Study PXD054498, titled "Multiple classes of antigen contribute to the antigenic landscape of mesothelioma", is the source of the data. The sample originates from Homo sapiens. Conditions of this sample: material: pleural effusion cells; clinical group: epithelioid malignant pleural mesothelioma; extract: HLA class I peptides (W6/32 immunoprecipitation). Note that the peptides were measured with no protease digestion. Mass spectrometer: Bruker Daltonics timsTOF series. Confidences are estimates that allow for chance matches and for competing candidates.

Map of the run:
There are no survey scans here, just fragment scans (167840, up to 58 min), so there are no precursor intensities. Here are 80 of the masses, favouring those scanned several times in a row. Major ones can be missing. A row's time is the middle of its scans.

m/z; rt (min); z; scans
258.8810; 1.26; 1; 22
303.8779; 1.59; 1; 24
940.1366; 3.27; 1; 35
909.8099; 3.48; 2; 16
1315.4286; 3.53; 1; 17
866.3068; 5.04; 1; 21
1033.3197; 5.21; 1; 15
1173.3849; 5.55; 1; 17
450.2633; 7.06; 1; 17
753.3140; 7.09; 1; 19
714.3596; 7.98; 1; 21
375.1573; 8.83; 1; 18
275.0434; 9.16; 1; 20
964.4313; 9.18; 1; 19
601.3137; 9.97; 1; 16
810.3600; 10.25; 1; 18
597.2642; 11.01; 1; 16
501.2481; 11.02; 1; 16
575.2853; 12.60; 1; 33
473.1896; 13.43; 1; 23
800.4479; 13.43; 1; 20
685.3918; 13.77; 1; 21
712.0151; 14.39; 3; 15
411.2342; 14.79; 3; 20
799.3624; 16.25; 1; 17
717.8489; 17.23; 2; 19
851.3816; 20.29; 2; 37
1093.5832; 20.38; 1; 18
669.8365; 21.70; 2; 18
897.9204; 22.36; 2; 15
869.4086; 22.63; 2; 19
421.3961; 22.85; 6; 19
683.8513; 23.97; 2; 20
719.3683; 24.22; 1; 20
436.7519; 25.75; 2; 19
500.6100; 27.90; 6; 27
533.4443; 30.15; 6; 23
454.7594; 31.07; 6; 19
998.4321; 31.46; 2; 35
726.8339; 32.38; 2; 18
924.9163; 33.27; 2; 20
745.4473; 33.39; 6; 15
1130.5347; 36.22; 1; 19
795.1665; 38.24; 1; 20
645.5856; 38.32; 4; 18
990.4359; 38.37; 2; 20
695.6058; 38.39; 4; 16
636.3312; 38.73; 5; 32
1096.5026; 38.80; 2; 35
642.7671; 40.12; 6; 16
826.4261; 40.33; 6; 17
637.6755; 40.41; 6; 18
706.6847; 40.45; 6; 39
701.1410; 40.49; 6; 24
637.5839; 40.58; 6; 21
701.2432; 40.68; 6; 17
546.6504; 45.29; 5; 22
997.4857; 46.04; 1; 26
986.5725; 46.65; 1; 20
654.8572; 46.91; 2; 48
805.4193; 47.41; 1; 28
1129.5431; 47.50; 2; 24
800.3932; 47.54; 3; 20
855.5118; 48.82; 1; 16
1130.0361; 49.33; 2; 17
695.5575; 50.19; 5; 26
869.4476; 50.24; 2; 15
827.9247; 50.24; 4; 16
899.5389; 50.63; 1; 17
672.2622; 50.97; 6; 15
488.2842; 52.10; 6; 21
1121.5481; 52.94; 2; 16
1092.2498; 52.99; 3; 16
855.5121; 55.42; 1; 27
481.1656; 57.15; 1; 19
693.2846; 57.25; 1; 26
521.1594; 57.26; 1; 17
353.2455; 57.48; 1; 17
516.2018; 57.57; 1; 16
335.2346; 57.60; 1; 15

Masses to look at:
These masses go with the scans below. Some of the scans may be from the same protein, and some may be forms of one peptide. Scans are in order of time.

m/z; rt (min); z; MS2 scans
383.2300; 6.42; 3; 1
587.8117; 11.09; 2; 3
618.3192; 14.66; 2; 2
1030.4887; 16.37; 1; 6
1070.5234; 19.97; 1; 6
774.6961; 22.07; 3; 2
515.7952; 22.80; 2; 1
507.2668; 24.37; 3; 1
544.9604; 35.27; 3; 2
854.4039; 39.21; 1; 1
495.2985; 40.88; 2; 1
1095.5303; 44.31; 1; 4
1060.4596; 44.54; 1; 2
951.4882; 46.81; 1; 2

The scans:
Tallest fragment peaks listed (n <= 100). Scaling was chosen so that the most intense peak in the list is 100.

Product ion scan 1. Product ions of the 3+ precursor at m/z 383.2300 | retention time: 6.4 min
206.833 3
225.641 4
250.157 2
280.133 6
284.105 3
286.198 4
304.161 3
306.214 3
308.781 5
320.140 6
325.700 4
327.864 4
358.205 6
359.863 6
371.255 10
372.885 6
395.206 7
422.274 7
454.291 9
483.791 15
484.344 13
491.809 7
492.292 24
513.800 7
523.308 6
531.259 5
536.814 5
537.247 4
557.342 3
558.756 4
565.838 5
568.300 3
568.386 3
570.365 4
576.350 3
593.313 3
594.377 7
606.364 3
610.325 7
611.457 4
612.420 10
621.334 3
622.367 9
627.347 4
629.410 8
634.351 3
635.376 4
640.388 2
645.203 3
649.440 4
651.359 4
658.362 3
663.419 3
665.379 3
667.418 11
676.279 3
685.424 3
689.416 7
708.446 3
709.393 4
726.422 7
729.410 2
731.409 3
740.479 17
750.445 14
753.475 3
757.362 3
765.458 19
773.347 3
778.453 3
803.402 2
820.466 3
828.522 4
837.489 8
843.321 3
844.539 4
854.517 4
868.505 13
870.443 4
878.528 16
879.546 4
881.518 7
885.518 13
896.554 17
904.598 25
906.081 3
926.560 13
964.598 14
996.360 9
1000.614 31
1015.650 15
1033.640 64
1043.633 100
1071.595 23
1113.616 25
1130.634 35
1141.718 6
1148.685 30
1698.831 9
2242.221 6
Peak identities: y3 +KKF (422.274); y5 +KV (649.440); y7 +VR (904.598); y8 +E (1033.640); b5 (627.347); b6 +V (726.422); b7 +K (854.517); b8^2+ +K (491.809); y8-H2O (1015.650); b5-NH3 (610.325); b6-NH3 (709.393); b7-NH3 (837.489); b8-H2O (964.598)
Peptide call: NEVRKVKKF, 90%

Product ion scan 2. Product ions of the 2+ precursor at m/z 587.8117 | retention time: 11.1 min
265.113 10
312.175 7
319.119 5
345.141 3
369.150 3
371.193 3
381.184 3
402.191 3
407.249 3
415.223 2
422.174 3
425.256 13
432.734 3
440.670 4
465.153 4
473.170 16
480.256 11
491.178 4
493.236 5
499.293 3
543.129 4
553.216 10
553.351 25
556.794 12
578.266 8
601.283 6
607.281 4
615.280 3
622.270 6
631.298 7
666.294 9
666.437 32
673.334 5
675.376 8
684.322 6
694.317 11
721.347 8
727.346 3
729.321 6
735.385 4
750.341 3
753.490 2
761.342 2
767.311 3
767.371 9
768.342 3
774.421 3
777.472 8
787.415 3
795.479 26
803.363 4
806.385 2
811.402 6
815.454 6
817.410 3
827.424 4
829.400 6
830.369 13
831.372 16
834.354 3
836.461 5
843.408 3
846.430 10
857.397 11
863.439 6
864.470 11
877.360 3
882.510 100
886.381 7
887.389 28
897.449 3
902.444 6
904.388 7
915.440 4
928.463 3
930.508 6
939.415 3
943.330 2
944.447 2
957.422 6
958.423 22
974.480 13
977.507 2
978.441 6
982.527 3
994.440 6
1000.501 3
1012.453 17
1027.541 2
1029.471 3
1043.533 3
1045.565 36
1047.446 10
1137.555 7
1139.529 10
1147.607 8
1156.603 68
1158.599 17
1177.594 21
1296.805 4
Peak identities: y2 +HR (312.175); y3 +I (425.256); y4 +K (553.351); y5 +I (666.437); y6 +E (795.479); y7 +S (882.510); y8 +Y (1045.565); b5 (622.270); b7 +KI (863.439); b8 +H (1000.501); y3-H2O (407.249); y6-H2O (777.472); y8-H2O (1027.541); b4-H2O (491.178); b7-NH3 (846.430); a2 (265.113)
Peptide call: EYSEIKIHR, 99%

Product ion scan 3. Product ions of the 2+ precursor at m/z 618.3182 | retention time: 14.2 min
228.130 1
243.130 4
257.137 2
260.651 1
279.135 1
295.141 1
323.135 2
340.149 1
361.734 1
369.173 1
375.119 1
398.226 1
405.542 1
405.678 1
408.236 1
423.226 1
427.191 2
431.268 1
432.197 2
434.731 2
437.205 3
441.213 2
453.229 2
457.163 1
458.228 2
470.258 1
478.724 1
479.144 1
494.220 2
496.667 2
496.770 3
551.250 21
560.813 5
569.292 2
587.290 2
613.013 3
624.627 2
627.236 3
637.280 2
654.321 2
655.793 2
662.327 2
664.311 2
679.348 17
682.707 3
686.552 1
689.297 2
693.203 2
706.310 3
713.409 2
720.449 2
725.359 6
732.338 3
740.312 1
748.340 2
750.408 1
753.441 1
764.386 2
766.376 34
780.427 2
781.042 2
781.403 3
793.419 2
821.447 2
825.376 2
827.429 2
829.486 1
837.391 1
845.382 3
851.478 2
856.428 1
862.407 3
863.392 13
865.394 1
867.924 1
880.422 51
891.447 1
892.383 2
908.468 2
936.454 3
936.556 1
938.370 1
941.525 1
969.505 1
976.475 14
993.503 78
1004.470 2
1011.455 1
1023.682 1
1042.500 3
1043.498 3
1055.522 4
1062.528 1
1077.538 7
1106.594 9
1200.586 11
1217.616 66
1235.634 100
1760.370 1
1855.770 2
Peak identities: y3 +FDR (437.205); y4 +N (551.250); y5 +K (679.348); y6 +S (766.376); y7 +N (880.422); y8 +I (993.503); y9 +I (1106.594); b2 +EI (243.130); b4 +IN (470.258); y5-NH3 (662.327); y7-H2O (862.407); y7-NH3 (863.392); y7-NH3^2+ (432.197); y8-NH3 (976.475); b4-NH3 (453.229); b7-H2O (781.403); b9-H2O (1043.498); precursor (1235.634); int(IN) (228.130)
Peptide call: EIINSKNFDR, 99%

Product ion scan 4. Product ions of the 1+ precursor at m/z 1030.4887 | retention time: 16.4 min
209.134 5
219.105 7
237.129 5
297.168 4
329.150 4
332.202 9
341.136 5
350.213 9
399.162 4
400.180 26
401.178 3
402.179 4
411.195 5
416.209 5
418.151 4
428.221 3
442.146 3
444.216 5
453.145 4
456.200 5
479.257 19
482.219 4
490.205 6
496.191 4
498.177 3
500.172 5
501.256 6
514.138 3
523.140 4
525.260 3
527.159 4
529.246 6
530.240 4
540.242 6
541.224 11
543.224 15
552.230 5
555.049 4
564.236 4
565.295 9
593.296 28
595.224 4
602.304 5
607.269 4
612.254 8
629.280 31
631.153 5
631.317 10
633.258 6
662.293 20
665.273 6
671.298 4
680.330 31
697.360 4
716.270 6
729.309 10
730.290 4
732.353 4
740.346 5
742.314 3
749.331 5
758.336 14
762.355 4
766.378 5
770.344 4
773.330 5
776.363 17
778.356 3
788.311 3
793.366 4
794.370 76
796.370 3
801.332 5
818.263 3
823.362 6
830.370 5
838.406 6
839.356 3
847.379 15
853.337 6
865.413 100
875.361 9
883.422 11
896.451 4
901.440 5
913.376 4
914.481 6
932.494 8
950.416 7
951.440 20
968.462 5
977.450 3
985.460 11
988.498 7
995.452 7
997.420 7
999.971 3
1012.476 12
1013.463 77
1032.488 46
Peak identities: y5 (552.230); b2 +HV (237.129); b3 +I (350.213); b4 +E (479.257); b5 +N (593.296); b6 +S (680.330); b7 +N (794.370); b8 +A (865.413); b7-H2O (776.363); b8-H2O (847.379); a2 (209.134); a5 (565.295); a7 (766.378); precursor-H2O (1012.476); precursor-NH3 (1013.463)
Peptide call: HVIENSNAF, 99%

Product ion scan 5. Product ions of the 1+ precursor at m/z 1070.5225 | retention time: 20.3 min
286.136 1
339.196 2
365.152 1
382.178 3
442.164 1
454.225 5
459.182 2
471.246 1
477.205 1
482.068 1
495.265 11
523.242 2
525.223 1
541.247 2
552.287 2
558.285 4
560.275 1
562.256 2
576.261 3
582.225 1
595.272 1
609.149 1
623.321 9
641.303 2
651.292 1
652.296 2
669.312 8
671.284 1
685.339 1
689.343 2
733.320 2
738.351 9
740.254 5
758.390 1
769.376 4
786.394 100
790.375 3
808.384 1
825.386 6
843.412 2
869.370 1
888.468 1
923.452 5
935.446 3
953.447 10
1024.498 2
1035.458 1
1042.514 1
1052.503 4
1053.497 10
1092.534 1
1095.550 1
Peak identities: y6 (576.261); y7 +L (689.343); y8 +P (786.394); y9 +H (923.452); b3 +FHP (382.178); b4 +L (495.265); b5 +G (552.287); b6 +A (623.321); b7 +D (738.351); b8 +S (825.386); b9 +Q (953.447); y8-NH3 (769.376); b9-H2O (935.446); precursor-H2O (1052.503); precursor-NH3 (1053.497); int(PLGA) (339.196); int(PLGAD) (454.225)
Peptide call: FHPLGADSQV, 99%

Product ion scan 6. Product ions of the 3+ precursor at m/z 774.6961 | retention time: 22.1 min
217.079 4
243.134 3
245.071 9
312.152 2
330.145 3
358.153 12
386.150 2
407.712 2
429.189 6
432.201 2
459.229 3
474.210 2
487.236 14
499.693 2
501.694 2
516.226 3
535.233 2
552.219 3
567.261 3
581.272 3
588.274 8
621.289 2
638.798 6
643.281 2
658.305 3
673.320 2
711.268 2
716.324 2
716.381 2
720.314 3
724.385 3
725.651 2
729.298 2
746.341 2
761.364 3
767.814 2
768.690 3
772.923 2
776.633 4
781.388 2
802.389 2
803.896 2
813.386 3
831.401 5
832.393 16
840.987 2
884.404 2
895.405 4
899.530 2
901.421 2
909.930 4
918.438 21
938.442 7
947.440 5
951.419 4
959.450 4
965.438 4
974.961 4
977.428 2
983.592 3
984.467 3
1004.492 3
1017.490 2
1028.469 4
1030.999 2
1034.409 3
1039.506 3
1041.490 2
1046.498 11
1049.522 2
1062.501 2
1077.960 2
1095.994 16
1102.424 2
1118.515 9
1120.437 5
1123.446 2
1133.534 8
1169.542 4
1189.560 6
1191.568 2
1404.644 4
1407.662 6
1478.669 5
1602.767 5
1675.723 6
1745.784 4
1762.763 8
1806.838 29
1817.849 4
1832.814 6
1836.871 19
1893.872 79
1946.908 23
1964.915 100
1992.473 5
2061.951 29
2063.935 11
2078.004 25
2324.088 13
Peak identities: y4 (487.236); y5 +T (588.274); y6 +K (716.381); y7 +D (831.401); y8 +S (918.438); y9 +Q (1046.498); y10 +S (1133.534); y10^2+ (567.261); y15 (1602.767); y17 +GF (1806.838); y18 +S (1893.872); y18^2+ (947.440); y19 +A (1964.915); y20 +I (2078.004); y20^2+ (1039.506); b2 +DE (245.071); b3 +I (358.153); b4 +A (429.189); b5 +S (516.226); b7 +GF (720.314); b9 +RQ (1004.492); b11 +GG (1118.515); b12 +A (1189.560); b13^2+ +S (638.798); b14 +Q (1404.644); b15^2+ +S (746.341); b20 (2061.951); b21^2+ +E (1095.994); y2-H2O (243.134); y7-H2O (813.386); y8-NH3 (901.421); y9-H2O (1028.469); y17-NH3^2+ (895.405); y18-H2O^2+ (938.442); y19-H2O (1946.908); y20-NH3^2+ (1030.999); b18-H2O (1817.849); b18-NH3^2+ (909.930); a2 (217.079); precursor-H2O^3+ (768.690); int(SDKT) (432.201)
Peptide call: DEIASGFRQGGASQSDKTPEEL, 99%

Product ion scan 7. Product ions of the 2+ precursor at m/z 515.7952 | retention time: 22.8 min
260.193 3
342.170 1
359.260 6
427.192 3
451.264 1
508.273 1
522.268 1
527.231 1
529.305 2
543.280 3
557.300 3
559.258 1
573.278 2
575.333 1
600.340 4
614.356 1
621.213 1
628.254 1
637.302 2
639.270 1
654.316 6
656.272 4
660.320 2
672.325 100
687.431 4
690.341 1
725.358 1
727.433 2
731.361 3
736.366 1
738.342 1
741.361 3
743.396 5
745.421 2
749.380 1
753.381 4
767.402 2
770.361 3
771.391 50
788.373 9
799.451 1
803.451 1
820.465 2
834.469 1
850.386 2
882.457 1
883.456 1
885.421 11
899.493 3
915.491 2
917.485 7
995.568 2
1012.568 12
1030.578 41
Peak identities: y2 +KL (260.193); y3 +V (359.260); y7 (745.421); y8^2+ +R (451.264); b5 (557.300); b6 +D (672.325); b7 +V (771.391); b8 +K (899.493); y7-H2O (727.433); b4-NH3 (427.192); b6-H2O (654.316); b7-H2O (753.381); b8-NH3 (882.457); a5 (529.305); a7 (743.396); precursor (1030.578)
Peptide call: ERSALDVKL, 99%

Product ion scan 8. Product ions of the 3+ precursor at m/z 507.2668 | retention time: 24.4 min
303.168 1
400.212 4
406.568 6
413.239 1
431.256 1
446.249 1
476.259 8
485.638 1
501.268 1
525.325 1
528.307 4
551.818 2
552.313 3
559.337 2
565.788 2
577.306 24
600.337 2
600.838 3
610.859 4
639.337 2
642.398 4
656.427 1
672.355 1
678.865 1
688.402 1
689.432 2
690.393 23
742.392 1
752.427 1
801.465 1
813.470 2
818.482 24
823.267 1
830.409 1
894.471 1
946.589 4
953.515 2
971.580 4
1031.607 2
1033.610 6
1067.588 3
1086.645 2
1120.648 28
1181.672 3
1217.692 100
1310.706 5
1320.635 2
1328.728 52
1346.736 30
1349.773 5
Peak identities: y4 (476.259); y5 +T (577.306); y6 +L (690.393); y7 +K (818.482); y8 +K (946.589); y9 +S (1033.610); y10 +S (1120.648); y11 +P (1217.692); y11^3+ (406.568); y12 +E (1346.736); b7 (830.409); y7-NH3 (801.465); y10-H2O^2+ (551.818); y10-NH3^2+ (552.313); y11-H2O^2+ (600.337); y11-NH3^2+ (600.838); y12-H2O (1328.728); precursor-H2O^3+ (501.268); int(SSK) (303.168); int(PSSK) (400.212); int(SSKK) (431.256); int(PSSKK) (528.307)
Peptide call: (ac)-MEPSSKKLTGRLM, 99%

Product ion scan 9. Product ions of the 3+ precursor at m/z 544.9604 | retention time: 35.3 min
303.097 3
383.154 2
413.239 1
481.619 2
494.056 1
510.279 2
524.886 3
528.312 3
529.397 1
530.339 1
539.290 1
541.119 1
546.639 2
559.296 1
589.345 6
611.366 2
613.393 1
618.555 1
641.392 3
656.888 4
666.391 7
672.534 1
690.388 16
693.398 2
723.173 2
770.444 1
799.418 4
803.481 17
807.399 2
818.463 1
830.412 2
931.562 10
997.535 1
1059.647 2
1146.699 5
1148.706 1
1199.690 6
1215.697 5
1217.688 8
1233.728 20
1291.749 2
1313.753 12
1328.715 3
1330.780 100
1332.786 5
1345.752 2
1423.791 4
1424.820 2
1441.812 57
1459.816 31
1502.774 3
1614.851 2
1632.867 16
Relative to scan 8, this peptide measures about 113.08 Da heavier. Shared peaks include that scan's b7. Moved by the same mass: scan 8's y4 to 589.345 (y5 here), y5 to 690.388 (y6 here), y6 to 803.481 (y7 here), y7 to 931.562 (y8 here), y8 to 1059.647 (y9 here).
Peak identities: y5 (589.345); y6 +T (690.388); y7 +L (803.481); y8 +K (931.562); y9 +K (1059.647); y9^2+ (530.339); y10 +S (1146.699); y11 +S (1233.728); y12 +P (1330.780); y13 +E (1459.816); b2 +(ac)-ME (303.097); b7 (830.412); y11-H2O (1215.697); y12-NH3 (1313.753); y12-H2O^2+ (656.888); y13-H2O (1441.812); precursor-NH3^3+ (539.290); precursor (1632.867); int(PSSKK) (528.312); int(PSSKKL) (641.392)
Peptide call: (ac)-MEPSSKKLTGRLML, 99%

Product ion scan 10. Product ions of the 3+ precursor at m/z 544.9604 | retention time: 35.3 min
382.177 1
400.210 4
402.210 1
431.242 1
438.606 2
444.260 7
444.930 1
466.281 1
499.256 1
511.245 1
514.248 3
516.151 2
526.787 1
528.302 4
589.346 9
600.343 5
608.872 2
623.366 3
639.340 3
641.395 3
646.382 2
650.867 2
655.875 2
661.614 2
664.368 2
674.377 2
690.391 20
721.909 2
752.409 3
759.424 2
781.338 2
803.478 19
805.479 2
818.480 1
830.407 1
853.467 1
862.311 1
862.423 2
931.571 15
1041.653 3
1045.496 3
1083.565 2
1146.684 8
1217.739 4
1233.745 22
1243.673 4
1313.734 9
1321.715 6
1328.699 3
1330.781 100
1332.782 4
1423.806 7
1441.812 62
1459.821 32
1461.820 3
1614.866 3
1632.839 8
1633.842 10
Same precursor as scan 9 and at about the same time. Recurring here: scan 9's y5, y6, y7, y8, y10, y11, y12 and y13.
Peak identities: y5 (589.346); y6 +T (690.391); y7 +L (803.478); y8 +K (931.571); y8^2+ (466.281); y10 +SK (1146.684); y11 +S (1233.745); y12 +P (1330.781); y12^3+ (444.260); y13 +E (1459.821); b7 (830.407); y9-H2O (1041.653); y12-NH3 (1313.734); y13-H2O (1441.812); y13-NH3^2+ (721.909); int(PSSKKL) (641.395)
Peptide call: (ac)-MEPSSKKLTGRLML, 99%

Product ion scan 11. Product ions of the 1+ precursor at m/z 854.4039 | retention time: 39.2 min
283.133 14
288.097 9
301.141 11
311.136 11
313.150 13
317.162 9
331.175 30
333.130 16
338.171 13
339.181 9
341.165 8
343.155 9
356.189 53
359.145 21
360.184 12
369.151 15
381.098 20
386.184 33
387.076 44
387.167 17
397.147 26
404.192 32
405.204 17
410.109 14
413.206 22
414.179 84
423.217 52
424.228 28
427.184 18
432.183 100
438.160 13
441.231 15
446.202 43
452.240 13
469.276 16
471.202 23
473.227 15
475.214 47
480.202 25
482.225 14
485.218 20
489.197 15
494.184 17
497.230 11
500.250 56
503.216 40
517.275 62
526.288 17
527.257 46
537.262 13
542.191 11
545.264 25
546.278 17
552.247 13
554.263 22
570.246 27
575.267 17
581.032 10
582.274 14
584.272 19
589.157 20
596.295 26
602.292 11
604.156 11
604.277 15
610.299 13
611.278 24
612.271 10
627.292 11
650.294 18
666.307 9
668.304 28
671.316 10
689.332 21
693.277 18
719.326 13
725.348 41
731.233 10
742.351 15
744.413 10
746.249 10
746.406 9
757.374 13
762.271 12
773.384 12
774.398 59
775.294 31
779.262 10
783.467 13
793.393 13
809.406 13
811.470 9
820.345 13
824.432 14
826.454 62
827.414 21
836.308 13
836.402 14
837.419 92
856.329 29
Peak identities: y4 (423.217); y5 +M (554.263); y6 +G (611.278); y7 +G (668.304); b4 (301.141); b5 +M (432.183); b6 +I (545.264); b7 +G (602.292); b8 +S (689.332); y4-H2O (405.204); y7-H2O (650.294); b4-H2O (283.133); b5-H2O (414.179); b6-H2O (527.257); b7-H2O (584.272); b8-H2O (671.316); a5 (404.192); a6 (517.275); precursor-H2O (836.402); y4 M+1 (424.228); y6 M+1 (612.271)
Peptide call: SVGGMIGSF, 99%

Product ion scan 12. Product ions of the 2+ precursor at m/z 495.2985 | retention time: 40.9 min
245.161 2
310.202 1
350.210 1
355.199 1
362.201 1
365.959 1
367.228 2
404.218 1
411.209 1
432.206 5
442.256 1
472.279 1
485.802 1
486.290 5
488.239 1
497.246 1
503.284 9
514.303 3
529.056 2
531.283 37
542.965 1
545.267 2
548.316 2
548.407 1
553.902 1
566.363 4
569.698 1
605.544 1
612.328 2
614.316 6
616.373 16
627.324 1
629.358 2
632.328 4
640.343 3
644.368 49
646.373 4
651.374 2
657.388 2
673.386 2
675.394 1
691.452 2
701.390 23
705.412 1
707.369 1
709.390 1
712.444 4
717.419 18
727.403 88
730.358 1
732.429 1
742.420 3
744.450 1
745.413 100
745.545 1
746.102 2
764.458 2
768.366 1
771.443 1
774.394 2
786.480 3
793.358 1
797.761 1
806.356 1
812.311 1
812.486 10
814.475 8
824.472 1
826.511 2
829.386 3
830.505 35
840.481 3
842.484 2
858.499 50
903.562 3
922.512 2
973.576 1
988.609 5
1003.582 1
Peak identities: y7 (732.429); b4 (432.206); b5 +V (531.283); b6 +L (644.368); b7 +T (745.413); b8 +L (858.499); b7-H2O (727.403); b8-H2O (840.481); a4 (404.218); a5 (503.284); a6 (616.373); a7 (717.419); a8 (830.505); precursor-H2O^2+ (486.290)
Peptide call: TRSSVLTLI, 99%

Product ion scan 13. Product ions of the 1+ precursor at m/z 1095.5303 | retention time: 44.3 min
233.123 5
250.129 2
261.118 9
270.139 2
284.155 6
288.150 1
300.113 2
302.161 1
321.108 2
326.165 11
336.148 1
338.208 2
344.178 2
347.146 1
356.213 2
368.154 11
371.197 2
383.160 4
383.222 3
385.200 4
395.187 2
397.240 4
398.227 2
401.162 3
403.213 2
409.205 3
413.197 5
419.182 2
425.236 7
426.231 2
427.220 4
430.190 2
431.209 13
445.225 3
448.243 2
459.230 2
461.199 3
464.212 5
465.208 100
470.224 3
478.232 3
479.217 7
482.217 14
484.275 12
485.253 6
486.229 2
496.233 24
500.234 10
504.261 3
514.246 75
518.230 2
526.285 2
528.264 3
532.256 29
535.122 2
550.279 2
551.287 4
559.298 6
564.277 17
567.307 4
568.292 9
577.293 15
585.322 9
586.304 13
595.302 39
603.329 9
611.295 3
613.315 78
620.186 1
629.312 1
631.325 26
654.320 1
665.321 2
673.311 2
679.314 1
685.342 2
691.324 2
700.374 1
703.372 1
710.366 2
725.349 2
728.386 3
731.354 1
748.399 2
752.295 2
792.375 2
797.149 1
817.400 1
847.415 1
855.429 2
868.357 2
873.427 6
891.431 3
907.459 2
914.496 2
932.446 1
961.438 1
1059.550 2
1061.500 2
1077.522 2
Peak identities: y2 +YW (368.154); y3 +P (465.208); y4 +V (564.277); y5 +T (665.321); y7 +IE (907.459); b3 +STI (302.161); b4 +E (431.209); b5 +T (532.256); b6 +V (631.325); b7 +P (728.386); b8 +Y (891.431); b4-H2O (413.197); b5-H2O (514.246); b6-H2O (613.315); b7-H2O (710.366); b8-H2O (873.427); a4 (403.213); a5 (504.261); a6 (603.329); a7 (700.374); precursor-H2O (1077.522); int(PY-CO) (233.123); int(PY) (261.118); int(TIE-H2O) (326.165); int(TIE) (344.178); int(ETVP) (427.220); int(TIET) (445.225)
Peptide call: STIETVPYW, 99%

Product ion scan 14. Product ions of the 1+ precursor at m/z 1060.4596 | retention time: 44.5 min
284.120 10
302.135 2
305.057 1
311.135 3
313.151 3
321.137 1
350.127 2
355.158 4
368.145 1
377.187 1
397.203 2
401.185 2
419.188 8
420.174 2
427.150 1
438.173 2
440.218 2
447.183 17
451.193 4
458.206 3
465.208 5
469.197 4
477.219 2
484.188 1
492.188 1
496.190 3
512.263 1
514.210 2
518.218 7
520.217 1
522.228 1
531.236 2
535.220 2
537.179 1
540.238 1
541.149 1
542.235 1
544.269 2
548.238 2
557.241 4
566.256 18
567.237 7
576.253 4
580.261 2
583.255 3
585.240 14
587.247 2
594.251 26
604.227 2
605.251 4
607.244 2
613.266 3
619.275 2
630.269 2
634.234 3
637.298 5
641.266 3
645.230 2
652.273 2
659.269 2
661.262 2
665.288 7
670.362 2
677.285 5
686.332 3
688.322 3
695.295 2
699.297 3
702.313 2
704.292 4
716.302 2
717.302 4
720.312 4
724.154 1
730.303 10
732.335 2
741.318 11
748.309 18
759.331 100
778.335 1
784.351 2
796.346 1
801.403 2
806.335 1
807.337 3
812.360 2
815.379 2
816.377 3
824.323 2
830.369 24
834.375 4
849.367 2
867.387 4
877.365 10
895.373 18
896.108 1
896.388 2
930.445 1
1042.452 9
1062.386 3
Peak identities: y2 +FF (313.151); y4 +EY (605.251); y6 +PG (759.331); y7 +A (830.369); b3 +TEA (302.135); b6 +PGE (585.240); b7 +Y (748.309); b8 +F (895.373); y3-H2O (458.206); y4-H2O (587.247); y6-H2O (741.318); y7-H2O (812.360); b6-H2O (567.237); b7-H2O (730.303); b8-H2O (877.365); a7 (720.312); a8 (867.387); precursor-H2O (1042.452); int(PGE) (284.120); int(YF) (311.135); int(GEY) (350.127); int(EAPG) (355.158); int(PGEY) (447.183); int(PGEYF) (594.251); b8 M+1 (896.388)
Peptide call: TEAPGEYFF, 99%

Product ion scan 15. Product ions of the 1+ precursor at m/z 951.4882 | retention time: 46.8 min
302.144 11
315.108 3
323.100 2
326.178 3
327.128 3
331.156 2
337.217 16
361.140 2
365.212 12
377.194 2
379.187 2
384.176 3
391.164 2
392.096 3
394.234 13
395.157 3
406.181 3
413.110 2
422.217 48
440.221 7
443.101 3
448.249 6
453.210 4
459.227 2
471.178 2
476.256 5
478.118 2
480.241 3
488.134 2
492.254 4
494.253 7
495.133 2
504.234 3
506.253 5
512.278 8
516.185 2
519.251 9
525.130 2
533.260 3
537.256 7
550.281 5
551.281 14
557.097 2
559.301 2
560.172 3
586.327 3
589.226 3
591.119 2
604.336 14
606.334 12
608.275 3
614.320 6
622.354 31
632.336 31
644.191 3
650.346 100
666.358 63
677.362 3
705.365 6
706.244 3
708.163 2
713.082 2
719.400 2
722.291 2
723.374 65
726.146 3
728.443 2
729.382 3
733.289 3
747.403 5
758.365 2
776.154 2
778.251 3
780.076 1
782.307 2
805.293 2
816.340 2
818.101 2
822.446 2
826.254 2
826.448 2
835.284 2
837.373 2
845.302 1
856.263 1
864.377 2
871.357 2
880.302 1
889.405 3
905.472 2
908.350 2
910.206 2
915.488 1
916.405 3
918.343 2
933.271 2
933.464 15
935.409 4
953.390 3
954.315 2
Peak identities: y2 +PW (302.144); y4 +PI (512.278); y6 +PG (666.358); y7 +G (723.374); y8 +V (822.446); b5 (440.221); b6 +P (537.256); b7 +I (650.346); b8 +P (747.403); b5-H2O (422.217); b6-H2O (519.251); b7-H2O (632.336); b8-H2O (729.382); a7 (622.354); a8 (719.400); precursor-H2O (933.464); int(PGPI) (365.212)
Peptide call: EVGPGPIPW, 99%

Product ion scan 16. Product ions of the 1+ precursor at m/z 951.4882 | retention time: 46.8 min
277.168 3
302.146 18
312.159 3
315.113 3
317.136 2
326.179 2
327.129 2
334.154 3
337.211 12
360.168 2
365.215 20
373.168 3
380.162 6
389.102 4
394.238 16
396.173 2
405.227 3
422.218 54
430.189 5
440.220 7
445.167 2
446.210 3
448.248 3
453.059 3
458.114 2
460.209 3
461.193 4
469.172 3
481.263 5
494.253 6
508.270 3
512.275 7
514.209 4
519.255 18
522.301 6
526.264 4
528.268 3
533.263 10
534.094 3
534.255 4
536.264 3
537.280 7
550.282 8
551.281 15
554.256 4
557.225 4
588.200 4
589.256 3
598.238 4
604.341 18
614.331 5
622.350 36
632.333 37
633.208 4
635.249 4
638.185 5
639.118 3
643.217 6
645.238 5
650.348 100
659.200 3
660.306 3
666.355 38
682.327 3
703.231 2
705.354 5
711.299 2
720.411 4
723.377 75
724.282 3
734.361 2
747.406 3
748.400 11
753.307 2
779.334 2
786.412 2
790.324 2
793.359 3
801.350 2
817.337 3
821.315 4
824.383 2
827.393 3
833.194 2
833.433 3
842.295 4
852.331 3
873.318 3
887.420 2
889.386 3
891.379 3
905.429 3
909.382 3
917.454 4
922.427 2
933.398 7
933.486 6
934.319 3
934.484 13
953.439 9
The same precursor as scan 15 and at about the same time. Shared peaks include scan 15's b5, b7, b8, y2, y4, y6 and y7.
Peak identities: y2 +PW (302.146); y4 +PI (512.275); y6 +PG (666.355); y7 +G (723.377); b5 (440.220); b6 +P (537.280); b7 +I (650.348); b8 +P (747.406); b5-H2O (422.218); b6-H2O (519.255); b7-H2O (632.333); a7 (622.350); precursor-H2O (933.486); precursor-NH3 (934.484); int(PGPI) (365.215)
Peptide call: EVGPGPIPW, 99%

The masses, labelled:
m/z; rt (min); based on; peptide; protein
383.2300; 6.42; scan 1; NEVRKVKKF; IMPDH1
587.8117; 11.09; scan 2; EYSEIKIHR; SIGLEC9
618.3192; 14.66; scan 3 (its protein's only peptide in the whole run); EIINSKNFDR; TMEM43 (rests on one peptide)
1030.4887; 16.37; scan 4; HVIENSNAF; RACGAP1
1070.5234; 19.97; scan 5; FHPLGADSQV; SLC2A1
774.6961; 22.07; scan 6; DEIASGFRQGGASQSDKTPEEL; SLC2A1
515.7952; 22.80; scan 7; ERSALDVKL; RACGAP1
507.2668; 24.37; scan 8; (ac)-MEPSSKKLTGRLM; SLC2A1
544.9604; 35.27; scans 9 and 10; (ac)-MEPSSKKLTGRLML; SLC2A1
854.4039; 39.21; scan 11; SVGGMIGSF; SLC2A1 (or a close relative)
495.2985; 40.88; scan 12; TRSSVLTLI; SIGLEC9 (or a close relative)
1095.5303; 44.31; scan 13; STIETVPYW; RACGAP1
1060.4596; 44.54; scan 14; TEAPGEYFF; IMPDH1 (or a close relative)
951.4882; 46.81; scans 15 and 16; EVGPGPIPW; SLC2A1

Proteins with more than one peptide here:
- Scans 1 and 14: 2 peptides of Inosine-5'-monophosphate dehydrogenase 1 (IMPDH1, P20839). These scans cover residues 102-110 and 394-402 of its 514 residues. 1 of the peptides could also come from a close relative.
- Scans 2 and 12: 2 peptides of Sialic acid-binding Ig-like lectin 9 (SIGLEC9, Q9Y336). These scans cover residues 193-201 and 455-463 of its 463 residues. 1 of the peptides could also come from a close relative.
- Scans 4, 7 and 13: 3 peptides of Rac GTPase-activating protein 1 (RACGAP1, Q9H0H5). These scans cover residues 64-72, 234-242 and 554-562 of its 632 residues.
- Scans 5, 6, 8, 9, 10, 11, 15 and 16: 6 peptides of Solute carrier family 2, facilitated glucose transporter member 1 (SLC2A1, P11166). These scans cover residues 1-14, 73-81, 380-388 and 461-492 of its 492 residues. 1 of the peptides could also come from a close relative.